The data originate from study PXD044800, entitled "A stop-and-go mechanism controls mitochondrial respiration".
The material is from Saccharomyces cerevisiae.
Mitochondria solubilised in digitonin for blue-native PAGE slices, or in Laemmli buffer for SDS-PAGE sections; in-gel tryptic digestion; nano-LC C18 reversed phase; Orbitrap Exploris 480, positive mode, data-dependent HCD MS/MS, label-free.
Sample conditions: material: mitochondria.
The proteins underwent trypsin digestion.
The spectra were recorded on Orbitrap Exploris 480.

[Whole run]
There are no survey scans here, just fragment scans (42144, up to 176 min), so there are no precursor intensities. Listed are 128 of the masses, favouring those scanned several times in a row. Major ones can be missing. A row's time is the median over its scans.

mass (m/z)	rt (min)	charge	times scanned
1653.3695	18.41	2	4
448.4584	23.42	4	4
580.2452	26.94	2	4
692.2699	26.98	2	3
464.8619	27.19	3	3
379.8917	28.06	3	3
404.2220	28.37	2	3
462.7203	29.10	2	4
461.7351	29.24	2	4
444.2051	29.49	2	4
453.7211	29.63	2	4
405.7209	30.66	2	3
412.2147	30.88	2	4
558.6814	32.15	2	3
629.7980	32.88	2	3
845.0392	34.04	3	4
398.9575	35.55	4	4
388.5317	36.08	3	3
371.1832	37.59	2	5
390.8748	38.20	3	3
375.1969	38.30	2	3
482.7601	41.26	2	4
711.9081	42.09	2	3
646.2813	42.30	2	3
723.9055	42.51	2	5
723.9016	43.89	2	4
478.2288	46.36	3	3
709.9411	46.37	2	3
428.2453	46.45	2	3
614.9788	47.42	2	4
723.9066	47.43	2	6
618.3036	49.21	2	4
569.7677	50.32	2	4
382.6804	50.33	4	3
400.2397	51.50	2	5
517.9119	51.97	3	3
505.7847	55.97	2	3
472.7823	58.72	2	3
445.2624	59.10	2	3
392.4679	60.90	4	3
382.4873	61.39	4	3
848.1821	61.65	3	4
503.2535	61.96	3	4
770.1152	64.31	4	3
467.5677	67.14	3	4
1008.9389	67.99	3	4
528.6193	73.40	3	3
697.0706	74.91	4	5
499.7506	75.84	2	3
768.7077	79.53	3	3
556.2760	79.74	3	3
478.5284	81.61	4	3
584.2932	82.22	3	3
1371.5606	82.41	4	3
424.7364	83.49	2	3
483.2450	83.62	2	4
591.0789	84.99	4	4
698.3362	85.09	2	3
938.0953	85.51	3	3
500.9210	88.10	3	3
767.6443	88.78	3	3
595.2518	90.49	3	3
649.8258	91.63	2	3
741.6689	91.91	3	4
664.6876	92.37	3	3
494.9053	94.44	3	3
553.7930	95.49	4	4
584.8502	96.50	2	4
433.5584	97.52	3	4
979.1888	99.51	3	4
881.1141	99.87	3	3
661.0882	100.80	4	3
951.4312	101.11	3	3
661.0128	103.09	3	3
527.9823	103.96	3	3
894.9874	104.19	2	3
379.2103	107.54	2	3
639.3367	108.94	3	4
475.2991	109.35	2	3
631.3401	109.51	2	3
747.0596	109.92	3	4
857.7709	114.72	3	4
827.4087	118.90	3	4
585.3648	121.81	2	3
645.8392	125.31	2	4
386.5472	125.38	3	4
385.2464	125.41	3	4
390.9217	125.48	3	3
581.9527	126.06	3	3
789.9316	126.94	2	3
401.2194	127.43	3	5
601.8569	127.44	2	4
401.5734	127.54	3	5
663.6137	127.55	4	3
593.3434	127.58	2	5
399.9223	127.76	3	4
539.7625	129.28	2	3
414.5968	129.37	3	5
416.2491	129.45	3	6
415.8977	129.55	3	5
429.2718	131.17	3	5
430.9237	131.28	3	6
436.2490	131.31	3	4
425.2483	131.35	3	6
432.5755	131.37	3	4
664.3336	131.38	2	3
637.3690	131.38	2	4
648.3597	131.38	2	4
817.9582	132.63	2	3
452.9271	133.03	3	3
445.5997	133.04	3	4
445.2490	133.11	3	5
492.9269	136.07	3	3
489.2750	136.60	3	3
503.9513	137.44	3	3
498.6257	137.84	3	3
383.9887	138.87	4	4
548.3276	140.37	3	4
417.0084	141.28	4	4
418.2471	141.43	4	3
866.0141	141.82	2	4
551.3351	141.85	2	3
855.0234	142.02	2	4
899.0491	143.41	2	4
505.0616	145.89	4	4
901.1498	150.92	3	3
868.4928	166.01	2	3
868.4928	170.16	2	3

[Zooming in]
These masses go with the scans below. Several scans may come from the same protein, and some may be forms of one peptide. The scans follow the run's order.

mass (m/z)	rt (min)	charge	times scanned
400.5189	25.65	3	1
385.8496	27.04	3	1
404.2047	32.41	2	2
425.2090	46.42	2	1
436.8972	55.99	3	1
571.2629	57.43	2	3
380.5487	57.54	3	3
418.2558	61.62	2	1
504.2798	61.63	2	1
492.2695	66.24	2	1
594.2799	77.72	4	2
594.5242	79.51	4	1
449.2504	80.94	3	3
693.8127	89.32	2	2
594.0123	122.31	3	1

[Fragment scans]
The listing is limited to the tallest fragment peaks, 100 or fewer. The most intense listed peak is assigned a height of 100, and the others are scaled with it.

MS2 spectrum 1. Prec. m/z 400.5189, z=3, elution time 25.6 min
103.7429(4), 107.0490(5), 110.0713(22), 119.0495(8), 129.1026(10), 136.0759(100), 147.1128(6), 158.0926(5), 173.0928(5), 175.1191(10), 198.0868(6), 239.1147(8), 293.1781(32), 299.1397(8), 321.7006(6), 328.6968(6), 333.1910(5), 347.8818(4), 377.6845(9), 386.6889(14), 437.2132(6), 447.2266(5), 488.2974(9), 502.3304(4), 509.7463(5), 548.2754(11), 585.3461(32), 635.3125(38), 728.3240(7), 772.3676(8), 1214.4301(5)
What each peak is: 175.12: y1 +R | 333.19: y3 +TG | 447.23: y4 +N | 548.28: y5 +T | 635.31: y6 +S | 772.37: y7 +H | 386.69: y7^2 | 437.21: y8^2 +T | 158.09: y1-17 | 377.68: y7-18^2 | 509.75: y9-18^2 | 299.14: a2 | 239.11: internal TH | 110.07: immonium H | 136.08: immonium Y
Potential peptides:
1) YYTHSTNTGR, probability 99%

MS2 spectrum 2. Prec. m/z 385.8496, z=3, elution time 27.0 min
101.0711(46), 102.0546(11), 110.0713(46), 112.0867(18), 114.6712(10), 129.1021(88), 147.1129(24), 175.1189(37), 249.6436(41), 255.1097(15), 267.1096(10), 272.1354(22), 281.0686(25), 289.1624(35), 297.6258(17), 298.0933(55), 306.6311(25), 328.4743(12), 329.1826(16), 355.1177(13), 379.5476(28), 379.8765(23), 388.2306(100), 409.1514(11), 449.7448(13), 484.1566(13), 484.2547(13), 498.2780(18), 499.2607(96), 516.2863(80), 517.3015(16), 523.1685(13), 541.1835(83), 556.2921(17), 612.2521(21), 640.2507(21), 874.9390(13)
What each peak is: 175.12: y1 +R | 289.16: y2 +N | 388.23: y3 +V | 516.29: y4 +Q | 298.09: b2 +C[Carbamidomethyl]H | 355.12: b3 +G | 484.16: b4 +E | 541.18: b5 +G | 640.25: b6 +V | 272.14: y2-17 | 498.28: y4-18 | 499.26: y4-17 | 523.17: b5-18 | 612.25: a6 | 101.07: immonium Q | 102.05: immonium E | 110.07: immonium H | 112.09: immonium R-17
Potential peptides:
1) C[Carbamidomethyl]HGEGVQVNR, probability 99%

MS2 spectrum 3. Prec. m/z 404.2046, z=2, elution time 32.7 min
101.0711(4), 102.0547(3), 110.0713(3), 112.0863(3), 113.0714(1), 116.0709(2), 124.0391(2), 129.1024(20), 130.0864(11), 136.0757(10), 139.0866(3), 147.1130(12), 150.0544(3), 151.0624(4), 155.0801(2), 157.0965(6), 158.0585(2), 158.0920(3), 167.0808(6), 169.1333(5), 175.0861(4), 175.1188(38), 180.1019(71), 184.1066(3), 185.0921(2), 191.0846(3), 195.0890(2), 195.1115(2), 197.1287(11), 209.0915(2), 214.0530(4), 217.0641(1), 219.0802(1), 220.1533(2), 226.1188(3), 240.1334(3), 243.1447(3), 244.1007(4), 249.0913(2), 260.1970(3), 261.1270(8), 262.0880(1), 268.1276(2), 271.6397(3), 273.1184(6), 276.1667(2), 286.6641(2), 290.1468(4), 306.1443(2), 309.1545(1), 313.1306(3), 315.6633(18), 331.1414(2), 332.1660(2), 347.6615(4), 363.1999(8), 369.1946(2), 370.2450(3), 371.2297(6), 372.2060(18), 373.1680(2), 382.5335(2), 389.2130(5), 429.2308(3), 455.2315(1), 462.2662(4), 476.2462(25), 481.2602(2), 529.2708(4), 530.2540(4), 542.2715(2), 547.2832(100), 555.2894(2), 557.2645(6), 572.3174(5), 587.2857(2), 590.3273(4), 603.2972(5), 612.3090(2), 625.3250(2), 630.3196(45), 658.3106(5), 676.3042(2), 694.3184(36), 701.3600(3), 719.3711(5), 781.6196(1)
What each peak is: 175.12: y1 +R | 290.15: y2 +D | 389.21: y3 +V | 476.25: y4 +S | 547.28: y5 +A | 694.32: y6 +M[Oxidation] | 347.66: y6^2 | 261.13: b2 +IM[Oxidation] | 332.17: b3 +A | 158.09: y1-17 | 273.12: y2-17 | 529.27: y5-18 | 530.25: y5-17 | 630.32: y6-64 | 676.30: y6-18 | 315.66: y6-64^2 | 197.13: b2-64 | 372.21: precursor-64^2 | 112.09: immonium R-17
Potential peptides:
1) IM[Oxidation]ASVDR, probability 99%

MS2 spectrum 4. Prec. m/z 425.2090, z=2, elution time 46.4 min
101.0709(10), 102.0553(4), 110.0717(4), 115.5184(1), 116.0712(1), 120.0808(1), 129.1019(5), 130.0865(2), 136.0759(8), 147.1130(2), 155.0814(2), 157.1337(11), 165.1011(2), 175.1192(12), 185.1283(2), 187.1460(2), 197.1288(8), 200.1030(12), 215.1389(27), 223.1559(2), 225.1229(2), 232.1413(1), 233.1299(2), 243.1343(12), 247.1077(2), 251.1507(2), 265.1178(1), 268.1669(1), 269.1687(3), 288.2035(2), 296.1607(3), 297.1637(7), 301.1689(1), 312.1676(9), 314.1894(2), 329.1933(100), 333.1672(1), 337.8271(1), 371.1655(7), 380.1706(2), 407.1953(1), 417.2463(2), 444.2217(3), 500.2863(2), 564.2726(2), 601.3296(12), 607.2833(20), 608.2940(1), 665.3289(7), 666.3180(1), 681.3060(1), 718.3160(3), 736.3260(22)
What each peak is: 175.12: y1 +R | 232.14: y2 +G | 329.19: y3 +P | 444.22: y4 +D | 607.28: y5 +Y | 736.33: y6 +E | 243.13: b2 +IE | 312.17: y3-17 | 718.32: y6-18 | 225.12: b2-18 | 215.14: a2 | 155.08: internal PG | 102.06: immonium E | 136.08: immonium Y
Potential peptides:
1) IEYDPGR, probability 99%

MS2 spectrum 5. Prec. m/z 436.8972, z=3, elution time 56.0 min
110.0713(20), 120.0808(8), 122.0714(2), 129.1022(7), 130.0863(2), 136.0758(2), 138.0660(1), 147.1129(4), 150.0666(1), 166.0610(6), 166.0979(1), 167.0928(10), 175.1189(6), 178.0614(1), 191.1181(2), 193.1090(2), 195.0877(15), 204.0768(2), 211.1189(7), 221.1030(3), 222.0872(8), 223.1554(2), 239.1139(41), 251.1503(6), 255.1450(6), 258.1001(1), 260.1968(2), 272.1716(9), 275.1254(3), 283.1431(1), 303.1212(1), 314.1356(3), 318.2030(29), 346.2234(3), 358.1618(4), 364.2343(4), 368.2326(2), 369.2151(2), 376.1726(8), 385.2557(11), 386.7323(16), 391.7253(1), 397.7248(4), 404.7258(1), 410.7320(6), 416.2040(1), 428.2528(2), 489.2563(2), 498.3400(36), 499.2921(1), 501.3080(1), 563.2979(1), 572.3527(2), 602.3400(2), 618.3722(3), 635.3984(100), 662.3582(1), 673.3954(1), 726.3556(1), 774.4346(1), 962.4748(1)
What each peak is: 147.11: y1 +K | 260.20: y2 +I | 962.47: y9 | 129.10: y1-18 | 130.09: y1-17 | 191.12: a2 | 120.08: immonium F
Potential peptides:
1) AFKEN[Deamidated]SNSGIIK, probability 25%
2) AFKENSN[Deamidated]SGIIK, probability 15%

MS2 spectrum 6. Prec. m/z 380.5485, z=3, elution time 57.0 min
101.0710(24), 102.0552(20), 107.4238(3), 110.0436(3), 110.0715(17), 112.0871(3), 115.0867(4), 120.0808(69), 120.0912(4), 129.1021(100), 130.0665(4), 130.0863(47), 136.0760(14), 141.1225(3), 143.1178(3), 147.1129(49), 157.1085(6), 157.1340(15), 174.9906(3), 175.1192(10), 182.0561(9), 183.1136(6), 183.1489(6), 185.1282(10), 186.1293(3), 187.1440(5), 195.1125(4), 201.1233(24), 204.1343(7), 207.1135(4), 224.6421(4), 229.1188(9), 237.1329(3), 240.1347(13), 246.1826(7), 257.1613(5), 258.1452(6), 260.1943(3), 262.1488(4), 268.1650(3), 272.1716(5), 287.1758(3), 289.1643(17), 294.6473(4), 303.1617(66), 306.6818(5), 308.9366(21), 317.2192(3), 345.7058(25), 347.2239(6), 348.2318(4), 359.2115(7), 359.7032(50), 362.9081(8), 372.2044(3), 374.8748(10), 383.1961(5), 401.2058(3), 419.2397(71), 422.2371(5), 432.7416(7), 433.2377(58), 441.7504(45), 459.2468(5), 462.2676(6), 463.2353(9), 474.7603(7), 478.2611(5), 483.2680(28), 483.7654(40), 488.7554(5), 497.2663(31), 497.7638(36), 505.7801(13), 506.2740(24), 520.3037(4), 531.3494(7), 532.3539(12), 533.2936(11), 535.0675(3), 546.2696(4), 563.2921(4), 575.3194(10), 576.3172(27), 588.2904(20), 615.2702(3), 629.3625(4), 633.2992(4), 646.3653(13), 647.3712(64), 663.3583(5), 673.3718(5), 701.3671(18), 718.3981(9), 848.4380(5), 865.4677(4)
What each peak is: 147.11: y1 +K | 422.24: y3 +FQ | 268.17: y4^2 +L | 157.11: b2^2 +RR | 303.16: b4^2 +YE | 718.40: b5 +L | 359.70: b5^2 | 865.47: b6 +F | 433.24: b6^2 | 497.27: b7^2 +Q | 129.10: y1-18 | 130.09: y1-17 | 257.16: y2-18 | 258.15: y2-17 | 483.27: y7-18^2 | 459.25: b3-17 | 588.29: b4-17 | 294.65: b4-17^2 | 701.37: b5-17 | 848.44: b6-17 | 488.76: b7-17^2 | 374.87: precursor-17^3 | 101.07: immonium Q | 102.06: immonium E | 112.09: immonium R-17 | 120.08: immonium F | 136.08: immonium Y | 497.76: b7^2+i
Potential peptides:
1) RRYELFQK, probability 99%

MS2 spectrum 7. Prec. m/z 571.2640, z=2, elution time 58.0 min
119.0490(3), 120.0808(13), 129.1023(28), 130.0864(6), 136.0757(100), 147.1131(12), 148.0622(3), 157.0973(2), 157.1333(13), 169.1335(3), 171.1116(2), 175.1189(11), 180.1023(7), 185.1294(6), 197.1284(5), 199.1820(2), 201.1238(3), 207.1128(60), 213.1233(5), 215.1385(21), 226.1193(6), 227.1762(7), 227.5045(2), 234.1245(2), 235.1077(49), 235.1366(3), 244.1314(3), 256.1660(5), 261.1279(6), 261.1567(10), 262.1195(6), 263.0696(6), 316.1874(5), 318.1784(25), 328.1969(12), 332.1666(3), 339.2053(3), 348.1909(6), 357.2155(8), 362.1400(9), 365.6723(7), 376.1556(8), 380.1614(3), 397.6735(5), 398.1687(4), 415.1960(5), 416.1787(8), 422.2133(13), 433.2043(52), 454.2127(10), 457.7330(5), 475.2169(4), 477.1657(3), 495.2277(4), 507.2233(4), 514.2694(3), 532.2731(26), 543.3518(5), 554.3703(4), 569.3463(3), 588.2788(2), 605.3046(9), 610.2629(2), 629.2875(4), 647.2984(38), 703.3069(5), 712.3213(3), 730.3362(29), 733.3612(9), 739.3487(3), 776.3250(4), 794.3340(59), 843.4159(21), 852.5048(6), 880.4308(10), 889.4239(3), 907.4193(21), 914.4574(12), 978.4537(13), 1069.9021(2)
What each peak is: 147.11: y1 +K | 261.16: y2 +N | 318.18: y3 +G | 433.20: y4 +N[Deamidated] | 532.27: y5 +V | 647.30: y6 +D | 794.33: y7 +M[Oxidation] | 397.67: y7^2 | 907.42: y8 +I | 454.21: y8^2 | 978.45: y9 +A | 235.11: b2 +YA | 348.19: b3 +I | 495.23: b4 +M[Oxidation] | 129.10: y1-18 | 130.09: y1-17 | 244.13: y2-17 | 415.20: y4-18 | 416.18: y4-17 | 629.29: y6-18 | 730.34: y7-64 | 776.33: y7-18 | 365.67: y7-64^2 | 843.42: y8-64 | 422.21: y8-64^2 | 914.46: y9-64 | 207.11: a2 | 157.13: internal AI-28 | 185.13: internal AI | 261.13: internal IM[Oxidation] | 263.07: internal M[Oxidation]D | 332.17: internal AIM[Oxidation] | 362.14: internal M[Oxidation]DV | 376.16: internal IM[Oxidation]D | 477.17: internal M[Oxidation]DVN[Deamidated] | 136.08: immonium Y
Potential peptides:
1) YAIM[Oxidation]DVN[Deamidated]GNK, probability 99%

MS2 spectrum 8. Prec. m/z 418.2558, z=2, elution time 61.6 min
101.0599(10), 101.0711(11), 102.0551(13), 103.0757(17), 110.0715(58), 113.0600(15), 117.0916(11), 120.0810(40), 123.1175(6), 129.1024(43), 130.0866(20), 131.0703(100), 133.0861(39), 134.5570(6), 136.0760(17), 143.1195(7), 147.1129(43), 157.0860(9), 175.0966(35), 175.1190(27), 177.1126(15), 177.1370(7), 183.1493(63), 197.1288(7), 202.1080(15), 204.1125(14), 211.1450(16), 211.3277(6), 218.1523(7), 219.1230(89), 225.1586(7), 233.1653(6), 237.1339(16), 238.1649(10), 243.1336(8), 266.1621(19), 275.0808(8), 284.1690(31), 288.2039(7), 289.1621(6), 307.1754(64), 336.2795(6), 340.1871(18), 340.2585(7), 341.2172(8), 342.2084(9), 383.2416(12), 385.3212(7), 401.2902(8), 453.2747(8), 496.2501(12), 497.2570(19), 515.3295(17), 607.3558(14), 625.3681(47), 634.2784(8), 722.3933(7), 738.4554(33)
What each peak is: 147.11: y1 +K | 284.17: y2 +H | 383.24: y3 +V | 625.37: y5 +EI | 738.46: y6 +I | 211.15: b2 +PI | 340.19: b3 +E | 453.27: b4 +I | 129.10: y1-18 | 130.09: y1-17 | 266.16: y2-18 | 607.36: y5-18 | 183.15: a2 | 102.06: immonium E | 110.07: immonium H
Potential peptides:
1) PIEIVHK, probability 99%

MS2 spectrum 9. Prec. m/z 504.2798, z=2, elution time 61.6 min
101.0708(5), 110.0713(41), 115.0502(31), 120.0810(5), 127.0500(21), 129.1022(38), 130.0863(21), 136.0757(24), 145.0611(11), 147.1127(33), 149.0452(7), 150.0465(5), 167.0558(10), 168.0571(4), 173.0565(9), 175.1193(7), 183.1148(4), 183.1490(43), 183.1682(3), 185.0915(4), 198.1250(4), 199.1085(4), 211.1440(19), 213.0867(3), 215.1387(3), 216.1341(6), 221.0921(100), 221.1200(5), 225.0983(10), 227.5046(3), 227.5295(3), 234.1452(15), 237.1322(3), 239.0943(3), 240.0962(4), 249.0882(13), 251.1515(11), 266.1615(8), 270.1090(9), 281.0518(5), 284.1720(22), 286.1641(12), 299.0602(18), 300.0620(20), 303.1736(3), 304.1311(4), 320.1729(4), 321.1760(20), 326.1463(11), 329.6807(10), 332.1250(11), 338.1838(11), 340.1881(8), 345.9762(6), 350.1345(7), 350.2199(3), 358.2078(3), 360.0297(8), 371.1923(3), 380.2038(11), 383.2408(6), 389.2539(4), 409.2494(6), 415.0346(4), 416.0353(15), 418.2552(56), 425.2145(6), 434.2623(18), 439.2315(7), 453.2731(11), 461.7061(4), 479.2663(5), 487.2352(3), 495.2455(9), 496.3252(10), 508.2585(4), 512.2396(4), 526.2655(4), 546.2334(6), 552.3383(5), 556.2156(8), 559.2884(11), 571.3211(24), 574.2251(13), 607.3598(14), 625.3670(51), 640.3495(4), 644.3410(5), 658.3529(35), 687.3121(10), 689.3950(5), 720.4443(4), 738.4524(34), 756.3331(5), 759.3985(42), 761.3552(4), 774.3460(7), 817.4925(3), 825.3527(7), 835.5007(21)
Against scan 8, the neutral mass is about 172.05 Da heavier. Recurring here: that scan's y1, y2, y3, y5 and y6. Shifted by that mass: that scan's b3 to 512.24 (b5 here).
What each peak is: 147.11: y1 +K | 284.17: y2 +H | 383.24: y3 +V | 496.33: y4 +I | 625.37: y5 +E | 738.45: y6 +I | 835.50: y7 +P | 418.26: y7^2 | 173.06: b2 +GD | 270.11: b3 +P | 512.24: b5 +IE | 129.10: y1-18 | 130.09: y1-17 | 266.16: y2-18 | 607.36: y5-18 | 720.44: y6-18 | 817.49: y7-18 | 409.25: y7-18^2 | 145.06: a2 | 340.19: internal PIE | 350.22: internal IVH | 453.27: internal PIEI | 552.34: internal PIEIV | 689.40: internal PIEIVH | 110.07: immonium H
Potential peptides:
1) GDPIEIVHK, probability 99%

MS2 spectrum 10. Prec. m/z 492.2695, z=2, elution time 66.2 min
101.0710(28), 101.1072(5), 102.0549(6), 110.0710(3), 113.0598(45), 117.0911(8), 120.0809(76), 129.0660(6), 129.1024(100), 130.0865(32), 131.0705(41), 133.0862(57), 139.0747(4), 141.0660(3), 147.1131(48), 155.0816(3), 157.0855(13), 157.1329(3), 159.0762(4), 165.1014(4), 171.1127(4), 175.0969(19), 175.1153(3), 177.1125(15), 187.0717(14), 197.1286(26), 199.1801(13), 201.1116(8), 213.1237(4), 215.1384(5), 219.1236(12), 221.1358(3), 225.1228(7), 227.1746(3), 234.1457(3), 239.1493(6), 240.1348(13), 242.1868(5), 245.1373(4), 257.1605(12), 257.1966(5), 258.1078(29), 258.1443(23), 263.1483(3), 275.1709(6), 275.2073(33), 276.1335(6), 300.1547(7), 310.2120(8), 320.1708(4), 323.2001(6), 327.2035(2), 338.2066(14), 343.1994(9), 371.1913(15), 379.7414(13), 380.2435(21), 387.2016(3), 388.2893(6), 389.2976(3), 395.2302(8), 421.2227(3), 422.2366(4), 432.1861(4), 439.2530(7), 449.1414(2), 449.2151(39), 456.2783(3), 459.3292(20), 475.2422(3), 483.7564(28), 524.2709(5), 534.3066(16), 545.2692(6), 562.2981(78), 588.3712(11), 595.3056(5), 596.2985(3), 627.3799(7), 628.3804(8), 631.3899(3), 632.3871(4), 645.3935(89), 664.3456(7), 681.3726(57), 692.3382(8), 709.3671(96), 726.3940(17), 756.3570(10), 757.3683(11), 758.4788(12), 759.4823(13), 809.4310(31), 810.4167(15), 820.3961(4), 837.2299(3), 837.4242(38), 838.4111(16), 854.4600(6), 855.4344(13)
Against scan 6, this peptide measures about 156.10 Da lighter. Shared peaks include that scan's y1 and y3. Moved by the same mass: that scan's b5 to 562.30 (b4 here), b6 to 709.37 (b5 here).
What each peak is: 147.11: y1 +K | 275.17: y2 +Q | 422.24: y3 +F | 320.17: b2 +RY | 449.22: b3 +E | 562.30: b4 +L | 709.37: b5 +F | 837.42: b6 +Q | 129.10: y1-18 | 130.09: y1-17 | 257.16: y2-18 | 258.14: y2-17 | 432.19: b3-17 | 545.27: b4-17 | 692.34: b5-17 | 820.40: b6-17 | 421.22: a3 | 534.31: a4 | 681.37: a5 | 809.43: a6 | 483.76: precursor-17^2 | 101.07: immonium Q | 101.11: immonium K | 102.05: immonium E | 120.08: immonium F
Potential peptides:
1) RYELFQK, probability 95%

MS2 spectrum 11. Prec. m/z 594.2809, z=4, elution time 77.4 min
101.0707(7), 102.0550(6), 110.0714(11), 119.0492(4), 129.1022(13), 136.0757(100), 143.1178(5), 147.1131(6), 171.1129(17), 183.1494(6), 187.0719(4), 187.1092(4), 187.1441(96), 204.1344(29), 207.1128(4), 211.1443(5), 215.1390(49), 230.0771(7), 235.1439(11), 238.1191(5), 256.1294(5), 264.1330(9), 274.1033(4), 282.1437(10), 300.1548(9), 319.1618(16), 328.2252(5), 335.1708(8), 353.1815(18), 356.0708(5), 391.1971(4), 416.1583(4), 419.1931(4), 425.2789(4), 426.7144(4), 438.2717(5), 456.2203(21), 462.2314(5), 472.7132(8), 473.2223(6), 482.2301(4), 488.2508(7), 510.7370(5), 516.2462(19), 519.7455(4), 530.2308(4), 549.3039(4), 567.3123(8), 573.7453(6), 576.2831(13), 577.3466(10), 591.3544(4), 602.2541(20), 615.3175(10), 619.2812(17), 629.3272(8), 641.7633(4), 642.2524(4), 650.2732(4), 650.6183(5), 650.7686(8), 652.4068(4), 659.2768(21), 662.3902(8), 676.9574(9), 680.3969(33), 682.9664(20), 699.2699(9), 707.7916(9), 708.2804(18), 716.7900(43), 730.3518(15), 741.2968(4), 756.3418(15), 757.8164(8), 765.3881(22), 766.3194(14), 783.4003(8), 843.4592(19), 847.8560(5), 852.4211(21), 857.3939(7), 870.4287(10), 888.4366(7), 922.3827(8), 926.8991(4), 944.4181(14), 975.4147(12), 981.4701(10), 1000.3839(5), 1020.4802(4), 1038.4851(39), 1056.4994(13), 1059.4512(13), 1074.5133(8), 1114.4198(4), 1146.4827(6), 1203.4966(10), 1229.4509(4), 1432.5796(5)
What each peak is: 147.11: y1 +K | 204.13: y2 +G | 319.16: y3 +D | 456.22: y4 +H | 619.28: y5 +Y | 756.34: y6 +H | 857.39: y7 +T | 944.42: y8 +S | 472.71: y8^2 | 1059.45: y9 +D | 530.23: y9^2 | 1146.48: y10 +S | 573.75: y10^2 | 1203.50: y11 +G | 602.25: y11^2 | 659.28: y12^2 +N | 1432.58: y13 +D | 716.79: y13^2 | 766.32: y14^2 +V | 847.86: y15^2 +Y | 926.90: y17^2 +SA | 975.41: y18^2 +P | 650.62: y18^3 | 682.97: y19^3 +P | 215.14: b2 +TI | 328.23: b3 +I | 425.28: b4 +P | 680.40: b7 +PSA | 843.46: b8 +Y | 129.10: y1-18 | 187.11: y2-17 | 650.27: y12-18^2 | 650.77: y12-17^2 | 707.79: y13-18^2 | 708.28: y13-17^2 | 757.82: y14-17^2 | 591.35: b6-18 | 662.39: b7-18 | 187.14: a2 | 652.41: a7 | 183.15: internal IP-28 | 211.14: internal IP | 230.08: internal DN | 238.12: internal PSA-18 | 256.13: internal PSA | 264.13: internal PPS-18 | 282.14: internal PPS | 353.18: internal PPSA | 416.16: internal YHD | 419.19: internal PSAY | 516.25: internal PPSAY | 615.32: internal PPSAYV | 110.07: immonium H | 136.08: immonium Y
Potential peptides:
1) TIIPPSAYVDNGSDSTHYHDGK, probability 99%

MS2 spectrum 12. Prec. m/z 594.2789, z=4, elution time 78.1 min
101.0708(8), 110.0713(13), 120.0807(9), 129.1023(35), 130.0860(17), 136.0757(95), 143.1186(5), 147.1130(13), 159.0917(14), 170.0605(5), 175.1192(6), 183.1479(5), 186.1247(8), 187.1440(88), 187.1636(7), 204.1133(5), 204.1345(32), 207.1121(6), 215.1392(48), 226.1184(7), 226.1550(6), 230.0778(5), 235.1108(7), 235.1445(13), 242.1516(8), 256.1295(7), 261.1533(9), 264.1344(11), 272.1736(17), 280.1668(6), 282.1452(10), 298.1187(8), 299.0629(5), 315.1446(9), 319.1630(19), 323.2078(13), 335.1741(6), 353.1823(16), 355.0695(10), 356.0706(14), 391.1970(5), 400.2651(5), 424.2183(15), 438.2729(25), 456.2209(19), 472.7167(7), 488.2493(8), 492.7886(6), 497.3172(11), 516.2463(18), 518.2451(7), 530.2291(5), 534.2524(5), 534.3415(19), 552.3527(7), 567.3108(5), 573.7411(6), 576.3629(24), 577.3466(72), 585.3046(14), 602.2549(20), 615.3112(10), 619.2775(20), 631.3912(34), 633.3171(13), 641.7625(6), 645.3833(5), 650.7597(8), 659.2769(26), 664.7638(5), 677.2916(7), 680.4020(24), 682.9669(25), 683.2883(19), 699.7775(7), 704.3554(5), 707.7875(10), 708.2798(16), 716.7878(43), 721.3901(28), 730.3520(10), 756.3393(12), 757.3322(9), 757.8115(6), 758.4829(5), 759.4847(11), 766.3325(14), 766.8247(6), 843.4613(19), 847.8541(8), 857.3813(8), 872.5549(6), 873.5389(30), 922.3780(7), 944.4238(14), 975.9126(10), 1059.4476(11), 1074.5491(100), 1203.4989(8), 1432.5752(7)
Same precursor as scan 11. The peaks in common include scan 11's y11, y11^2, y12^2, y13, y13^2, y14^2, y15^2 and y19^3.
What each peak is: 147.11: y1 +K | 204.13: y2 +G | 319.16: y3 +D | 456.22: y4 +H | 619.28: y5 +Y | 756.34: y6 +H | 857.38: y7 +T | 944.42: y8 +S | 472.72: y8^2 | 1059.45: y9 +D | 530.23: y9^2 | 573.74: y10^2 +S | 1203.50: y11 +G | 602.25: y11^2 | 659.28: y12^2 +N | 1432.58: y13 +D | 716.79: y13^2 | 766.33: y14^2 +V | 847.85: y15^2 +Y | 682.97: y19^3 | 215.14: b2 +TI | 680.40: b7 | 843.46: b8 +Y | 129.10: y1-18 | 130.09: y1-17 | 186.12: y2-18 | 650.76: y12-17^2 | 707.79: y13-18^2 | 708.28: y13-17^2 | 757.33: y14-18^2 | 757.81: y14-17^2 | 187.14: a2 | 230.08: internal DN | 256.13: internal PSA | 264.13: internal PPS-18 | 282.15: internal PPS | 353.18: internal PPSA | 516.25: internal PPSAY | 615.31: internal PPSAYV | 110.07: immonium H | 136.08: immonium Y
Potential peptides:
1) TIIPPSAYVDNGSDSTHYHDGK, probability 99%

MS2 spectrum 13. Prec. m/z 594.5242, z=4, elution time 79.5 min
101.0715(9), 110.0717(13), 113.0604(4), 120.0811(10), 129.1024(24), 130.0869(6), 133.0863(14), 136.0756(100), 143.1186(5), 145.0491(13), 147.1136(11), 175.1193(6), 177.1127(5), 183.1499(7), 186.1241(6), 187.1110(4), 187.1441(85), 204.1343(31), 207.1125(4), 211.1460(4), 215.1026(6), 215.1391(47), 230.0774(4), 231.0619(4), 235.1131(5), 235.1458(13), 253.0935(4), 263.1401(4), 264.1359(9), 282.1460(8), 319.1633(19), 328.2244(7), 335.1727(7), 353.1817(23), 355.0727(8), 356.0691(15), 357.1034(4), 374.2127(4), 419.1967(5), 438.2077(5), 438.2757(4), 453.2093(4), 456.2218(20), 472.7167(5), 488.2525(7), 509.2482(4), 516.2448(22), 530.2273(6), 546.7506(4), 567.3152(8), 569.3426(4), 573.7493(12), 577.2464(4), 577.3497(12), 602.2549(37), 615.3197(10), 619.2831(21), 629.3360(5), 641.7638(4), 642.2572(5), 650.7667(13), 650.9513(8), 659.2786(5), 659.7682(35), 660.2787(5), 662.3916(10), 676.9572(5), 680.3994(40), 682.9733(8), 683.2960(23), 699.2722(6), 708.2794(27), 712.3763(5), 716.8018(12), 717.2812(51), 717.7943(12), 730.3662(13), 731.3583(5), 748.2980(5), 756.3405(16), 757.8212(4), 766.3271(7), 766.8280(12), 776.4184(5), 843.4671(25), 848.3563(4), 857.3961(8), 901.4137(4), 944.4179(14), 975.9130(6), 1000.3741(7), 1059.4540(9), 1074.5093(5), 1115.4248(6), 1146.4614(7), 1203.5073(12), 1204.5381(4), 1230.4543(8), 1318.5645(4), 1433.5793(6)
Relative to scan 11, the neutral mass is about 0.97 Da heavier. Recurring here: scan 11's y8, y8^2, y9, y9^2, y10, y10^2, y11 and y11^2. Moved by the same mass, divided by the ion's charge: scan 11's y12^2 to 659.77, y13 to 1433.58, y13^2 to 717.28, y15^2 to 848.36, y18^2 to 975.91.
What each peak is: 147.11: y1 +K | 204.13: y2 +G | 319.16: y3 +D | 456.22: y4 +H | 619.28: y5 +Y | 756.34: y6 +H | 857.40: y7 +T | 944.42: y8 +S | 472.72: y8^2 | 1059.45: y9 +D | 530.23: y9^2 | 1146.46: y10 +S | 573.75: y10^2 | 1203.51: y11 +G | 602.25: y11^2 | 659.77: y12^2 +N[Deamidated] | 1433.58: y13 +D | 717.28: y13^2 | 766.83: y14^2 +V | 848.36: y15^2 +Y | 975.91: y18^2 +PSA | 650.95: y18^3 | 683.30: y19^3 +P | 215.14: b2 +TI | 328.22: b3 +I | 680.40: b7 | 843.47: b8 +Y | 129.10: y1-18 | 130.09: y1-17 | 186.12: y2-18 | 187.11: y2-17 | 438.21: y4-18 | 650.77: y12-18^2 | 708.28: y13-18^2 | 757.82: y14-18^2 | 662.39: b7-18 | 187.14: a2 | 183.15: internal IP-28 | 211.15: internal IP | 215.10: internal VD | 231.06: internal DN[Deamidated] | 235.15: internal YV-28 | 253.09: internal HD | 263.14: internal YV | 264.14: internal PPS-18 | 282.15: internal PPS | 353.18: internal PPSA | 419.20: internal PSAY | 516.24: internal PPSAY | 615.32: internal PPSAYV | 110.07: immonium H | 136.08: immonium Y
Potential peptides:
1) TIIPPSAYVDN[Deamidated]GSDSTHYHDGK, probability 98%

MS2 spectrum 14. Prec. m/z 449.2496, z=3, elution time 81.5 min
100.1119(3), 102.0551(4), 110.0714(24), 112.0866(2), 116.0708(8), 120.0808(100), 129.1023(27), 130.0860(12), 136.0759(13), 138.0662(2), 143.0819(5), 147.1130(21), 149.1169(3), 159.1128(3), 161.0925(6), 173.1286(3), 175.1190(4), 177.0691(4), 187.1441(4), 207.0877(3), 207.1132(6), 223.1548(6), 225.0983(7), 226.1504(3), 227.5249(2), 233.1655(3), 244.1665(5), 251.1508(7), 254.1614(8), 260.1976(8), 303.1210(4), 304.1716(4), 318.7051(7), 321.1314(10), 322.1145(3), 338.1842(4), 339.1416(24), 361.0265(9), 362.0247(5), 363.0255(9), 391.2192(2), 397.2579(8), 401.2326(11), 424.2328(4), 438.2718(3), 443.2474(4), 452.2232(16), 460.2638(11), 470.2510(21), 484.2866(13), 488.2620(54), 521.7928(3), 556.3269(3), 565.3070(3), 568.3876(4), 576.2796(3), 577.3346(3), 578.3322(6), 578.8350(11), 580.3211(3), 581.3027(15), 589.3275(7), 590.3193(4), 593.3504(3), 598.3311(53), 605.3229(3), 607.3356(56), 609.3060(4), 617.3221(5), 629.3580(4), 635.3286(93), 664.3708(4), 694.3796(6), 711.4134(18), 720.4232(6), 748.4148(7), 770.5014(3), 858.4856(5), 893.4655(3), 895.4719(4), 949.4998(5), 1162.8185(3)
What each peak is: 147.11: y1 +K | 260.20: y2 +I | 397.26: y3 +H | 484.29: y4 +S | 598.33: y5 +N | 711.41: y6 +I | 858.49: y7 +F | 254.16: b2 +RP | 401.23: b3 +F | 488.26: b4 +S | 635.33: b5 +F | 748.41: b6 +I | 949.50: b8 +NS | 129.10: y1-18 | 130.09: y1-17 | 580.32: y5-18 | 581.30: y5-17 | 470.25: b4-18 | 617.32: b5-18 | 460.26: a4 | 607.34: a5 | 720.42: a6 | 443.25: precursor-18^3 | 207.09: internal SH-18 | 223.15: internal HI-28 | 225.10: internal SH | 251.15: internal HI | 321.13: internal NSH-18 | 338.18: internal SHI | 339.14: internal NSH | 452.22: internal INSH | 110.07: immonium H | 112.09: immonium R-17 | 120.08: immonium F
Potential peptides:
1) RPFSFINSHIK, probability 99%

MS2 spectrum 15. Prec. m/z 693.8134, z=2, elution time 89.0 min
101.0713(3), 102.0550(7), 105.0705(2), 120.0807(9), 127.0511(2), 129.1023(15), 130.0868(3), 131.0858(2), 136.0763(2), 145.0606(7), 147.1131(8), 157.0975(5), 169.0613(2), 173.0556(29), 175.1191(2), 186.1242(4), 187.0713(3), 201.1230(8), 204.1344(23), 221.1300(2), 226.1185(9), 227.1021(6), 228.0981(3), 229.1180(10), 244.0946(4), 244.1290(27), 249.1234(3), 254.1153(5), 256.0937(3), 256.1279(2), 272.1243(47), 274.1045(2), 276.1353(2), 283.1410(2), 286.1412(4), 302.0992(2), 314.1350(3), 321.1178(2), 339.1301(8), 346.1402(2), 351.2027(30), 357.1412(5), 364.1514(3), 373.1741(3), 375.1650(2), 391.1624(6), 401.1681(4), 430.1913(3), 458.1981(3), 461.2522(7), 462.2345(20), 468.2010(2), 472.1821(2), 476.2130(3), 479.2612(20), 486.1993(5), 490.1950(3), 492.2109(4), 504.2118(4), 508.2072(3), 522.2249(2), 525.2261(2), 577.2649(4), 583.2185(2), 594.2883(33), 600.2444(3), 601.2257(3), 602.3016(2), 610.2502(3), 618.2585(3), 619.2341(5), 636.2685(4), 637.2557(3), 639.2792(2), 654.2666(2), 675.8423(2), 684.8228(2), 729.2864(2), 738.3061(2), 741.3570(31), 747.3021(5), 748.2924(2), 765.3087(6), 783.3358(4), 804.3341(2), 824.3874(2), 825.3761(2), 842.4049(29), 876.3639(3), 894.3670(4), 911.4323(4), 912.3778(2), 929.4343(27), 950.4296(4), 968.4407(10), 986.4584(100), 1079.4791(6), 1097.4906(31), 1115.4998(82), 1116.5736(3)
What each peak is: 147.11: y1 +K | 204.13: y2 +G | 351.20: y3 +F | 479.26: y4 +Q | 594.29: y5 +D | 741.36: y6 +F | 842.40: y7 +T | 929.43: y8 +S | 986.46: y9 +G | 1115.50: y10 +E | 173.06: b2 +DG | 272.12: b3 +V | 401.17: b4 +E | 129.10: y1-18 | 130.09: y1-17 | 186.12: y2-18 | 461.25: y4-18 | 462.23: y4-17 | 577.26: y5-17 | 824.39: y7-18 | 825.38: y7-17 | 911.43: y8-18 | 968.44: y9-18 | 1097.49: y10-18 | 254.12: b3-18 | 145.06: a2 | 244.13: a3 | 373.17: a4 | 157.10: internal GV | 169.06: internal EG-18 | 187.07: internal EG | 201.12: internal VE-28 | 221.13: internal TF-28 | 229.12: internal VE | 244.09: internal DQ | 249.12: internal TF | 256.09: internal EGS-18 | 274.10: internal EGS | 276.14: internal QF | 286.14: internal GVE | 346.14: internal TFD-18 | 364.15: internal TFD | 391.16: internal FDQ | 492.21: internal TFDQ | 101.07: immonium Q | 102.06: immonium E | 120.08: immonium F
Potential peptides:
1) DGVEGSTFDQFGK, probability 99%

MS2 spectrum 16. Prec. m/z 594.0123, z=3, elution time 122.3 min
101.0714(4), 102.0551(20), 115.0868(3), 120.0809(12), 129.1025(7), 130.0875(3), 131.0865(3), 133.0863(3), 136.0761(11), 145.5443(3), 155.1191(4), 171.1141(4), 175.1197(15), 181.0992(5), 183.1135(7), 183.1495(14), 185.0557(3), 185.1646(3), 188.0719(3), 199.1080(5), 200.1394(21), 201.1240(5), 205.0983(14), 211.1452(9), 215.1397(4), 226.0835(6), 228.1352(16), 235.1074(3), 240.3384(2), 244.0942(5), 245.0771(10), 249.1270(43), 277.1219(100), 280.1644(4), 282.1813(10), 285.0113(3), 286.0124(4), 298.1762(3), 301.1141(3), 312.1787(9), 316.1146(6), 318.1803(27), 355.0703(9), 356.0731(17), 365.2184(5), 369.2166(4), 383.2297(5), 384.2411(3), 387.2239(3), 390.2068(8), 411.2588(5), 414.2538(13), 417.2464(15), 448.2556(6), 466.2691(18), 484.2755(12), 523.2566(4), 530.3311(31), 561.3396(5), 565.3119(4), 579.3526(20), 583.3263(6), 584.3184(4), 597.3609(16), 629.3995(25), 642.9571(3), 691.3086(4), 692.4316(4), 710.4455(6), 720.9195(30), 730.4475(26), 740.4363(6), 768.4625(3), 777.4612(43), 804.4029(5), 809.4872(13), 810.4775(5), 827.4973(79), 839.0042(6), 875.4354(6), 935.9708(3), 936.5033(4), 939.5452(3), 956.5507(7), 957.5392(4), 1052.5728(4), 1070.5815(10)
What each peak is: 175.12: y1 +R | 417.25: y3 +IE | 530.33: y4 +I | 629.40: y5 +V | 730.45: y6 +T | 827.50: y7 +P | 414.25: y7^2 | 956.55: y8 +E | 1070.58: y9 +N | 211.15: b2 +PI | 282.18: b3 +A | 383.23: b4 +T | 484.28: b5 +T | 597.36: b6 +I | 710.45: b7 +L | 809.49: y7-18 | 810.48: y7-17 | 1052.57: y9-18 | 583.33: y10-18^2 | 365.22: b4-18 | 466.27: b5-18 | 579.35: b6-18 | 692.43: b7-18 | 936.50: b9-17 | 183.15: a2 | 280.16: internal PTV-18 | 298.18: internal PTV | 387.22: internal IATT | 411.26: internal PTVI | 102.06: immonium E
Potential peptides:
1) PIATTILNEPTVIIER, probability 99%

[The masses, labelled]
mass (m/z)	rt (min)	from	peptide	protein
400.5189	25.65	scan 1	YYTHSTNTGR	MDM10
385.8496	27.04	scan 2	C[Carbamidomethyl]HGEGVQVNR	MDJ1
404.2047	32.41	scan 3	IM[Oxidation]ASVDR	AIM25
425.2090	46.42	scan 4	IEYDPGR	RML2
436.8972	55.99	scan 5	AFKEN[Deamidated]SNSGIIK (only a guess)	AIM25, if the peptide is right
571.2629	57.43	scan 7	YAIM[Oxidation]DVN[Deamidated]GNK	AIM25
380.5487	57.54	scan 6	RRYELFQK	AIM25
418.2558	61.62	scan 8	PIEIVHK	MDJ1 (or a close relative)
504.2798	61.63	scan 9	GDPIEIVHK	MDJ1
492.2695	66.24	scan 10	RYELFQK	AIM25
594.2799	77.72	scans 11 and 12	TIIPPSAYVDNGSDSTHYHDGK	AIM25
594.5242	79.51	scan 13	TIIPPSAYVDN[Deamidated]GSDSTHYHDGK	AIM25
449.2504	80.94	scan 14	RPFSFINSHIK	AIM25
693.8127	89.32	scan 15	DGVEGSTFDQFGK	AIM25
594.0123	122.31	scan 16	PIATTILNEPTVIIER	AIM25

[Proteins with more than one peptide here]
- Scans 2, 8 and 9: 3 peptides of DnaJ homolog 1, mitochondrial (MDJ1, P35191). These scans cover residues 199-207 and 288-297 of its 511 residues. 1 of the peptides could also come from a close relative.
- Scans 3, 6, 7, 10, 11, 12, 13, 14, 15 and 16: 8 peptides of Altered inheritance rate of mitochondria protein 25 (AIM25, P47140). These scans cover residues 70-85, 102-111, 154-186, 203-223 and 242-248 of its 327 residues. Scan 5 may belong here too.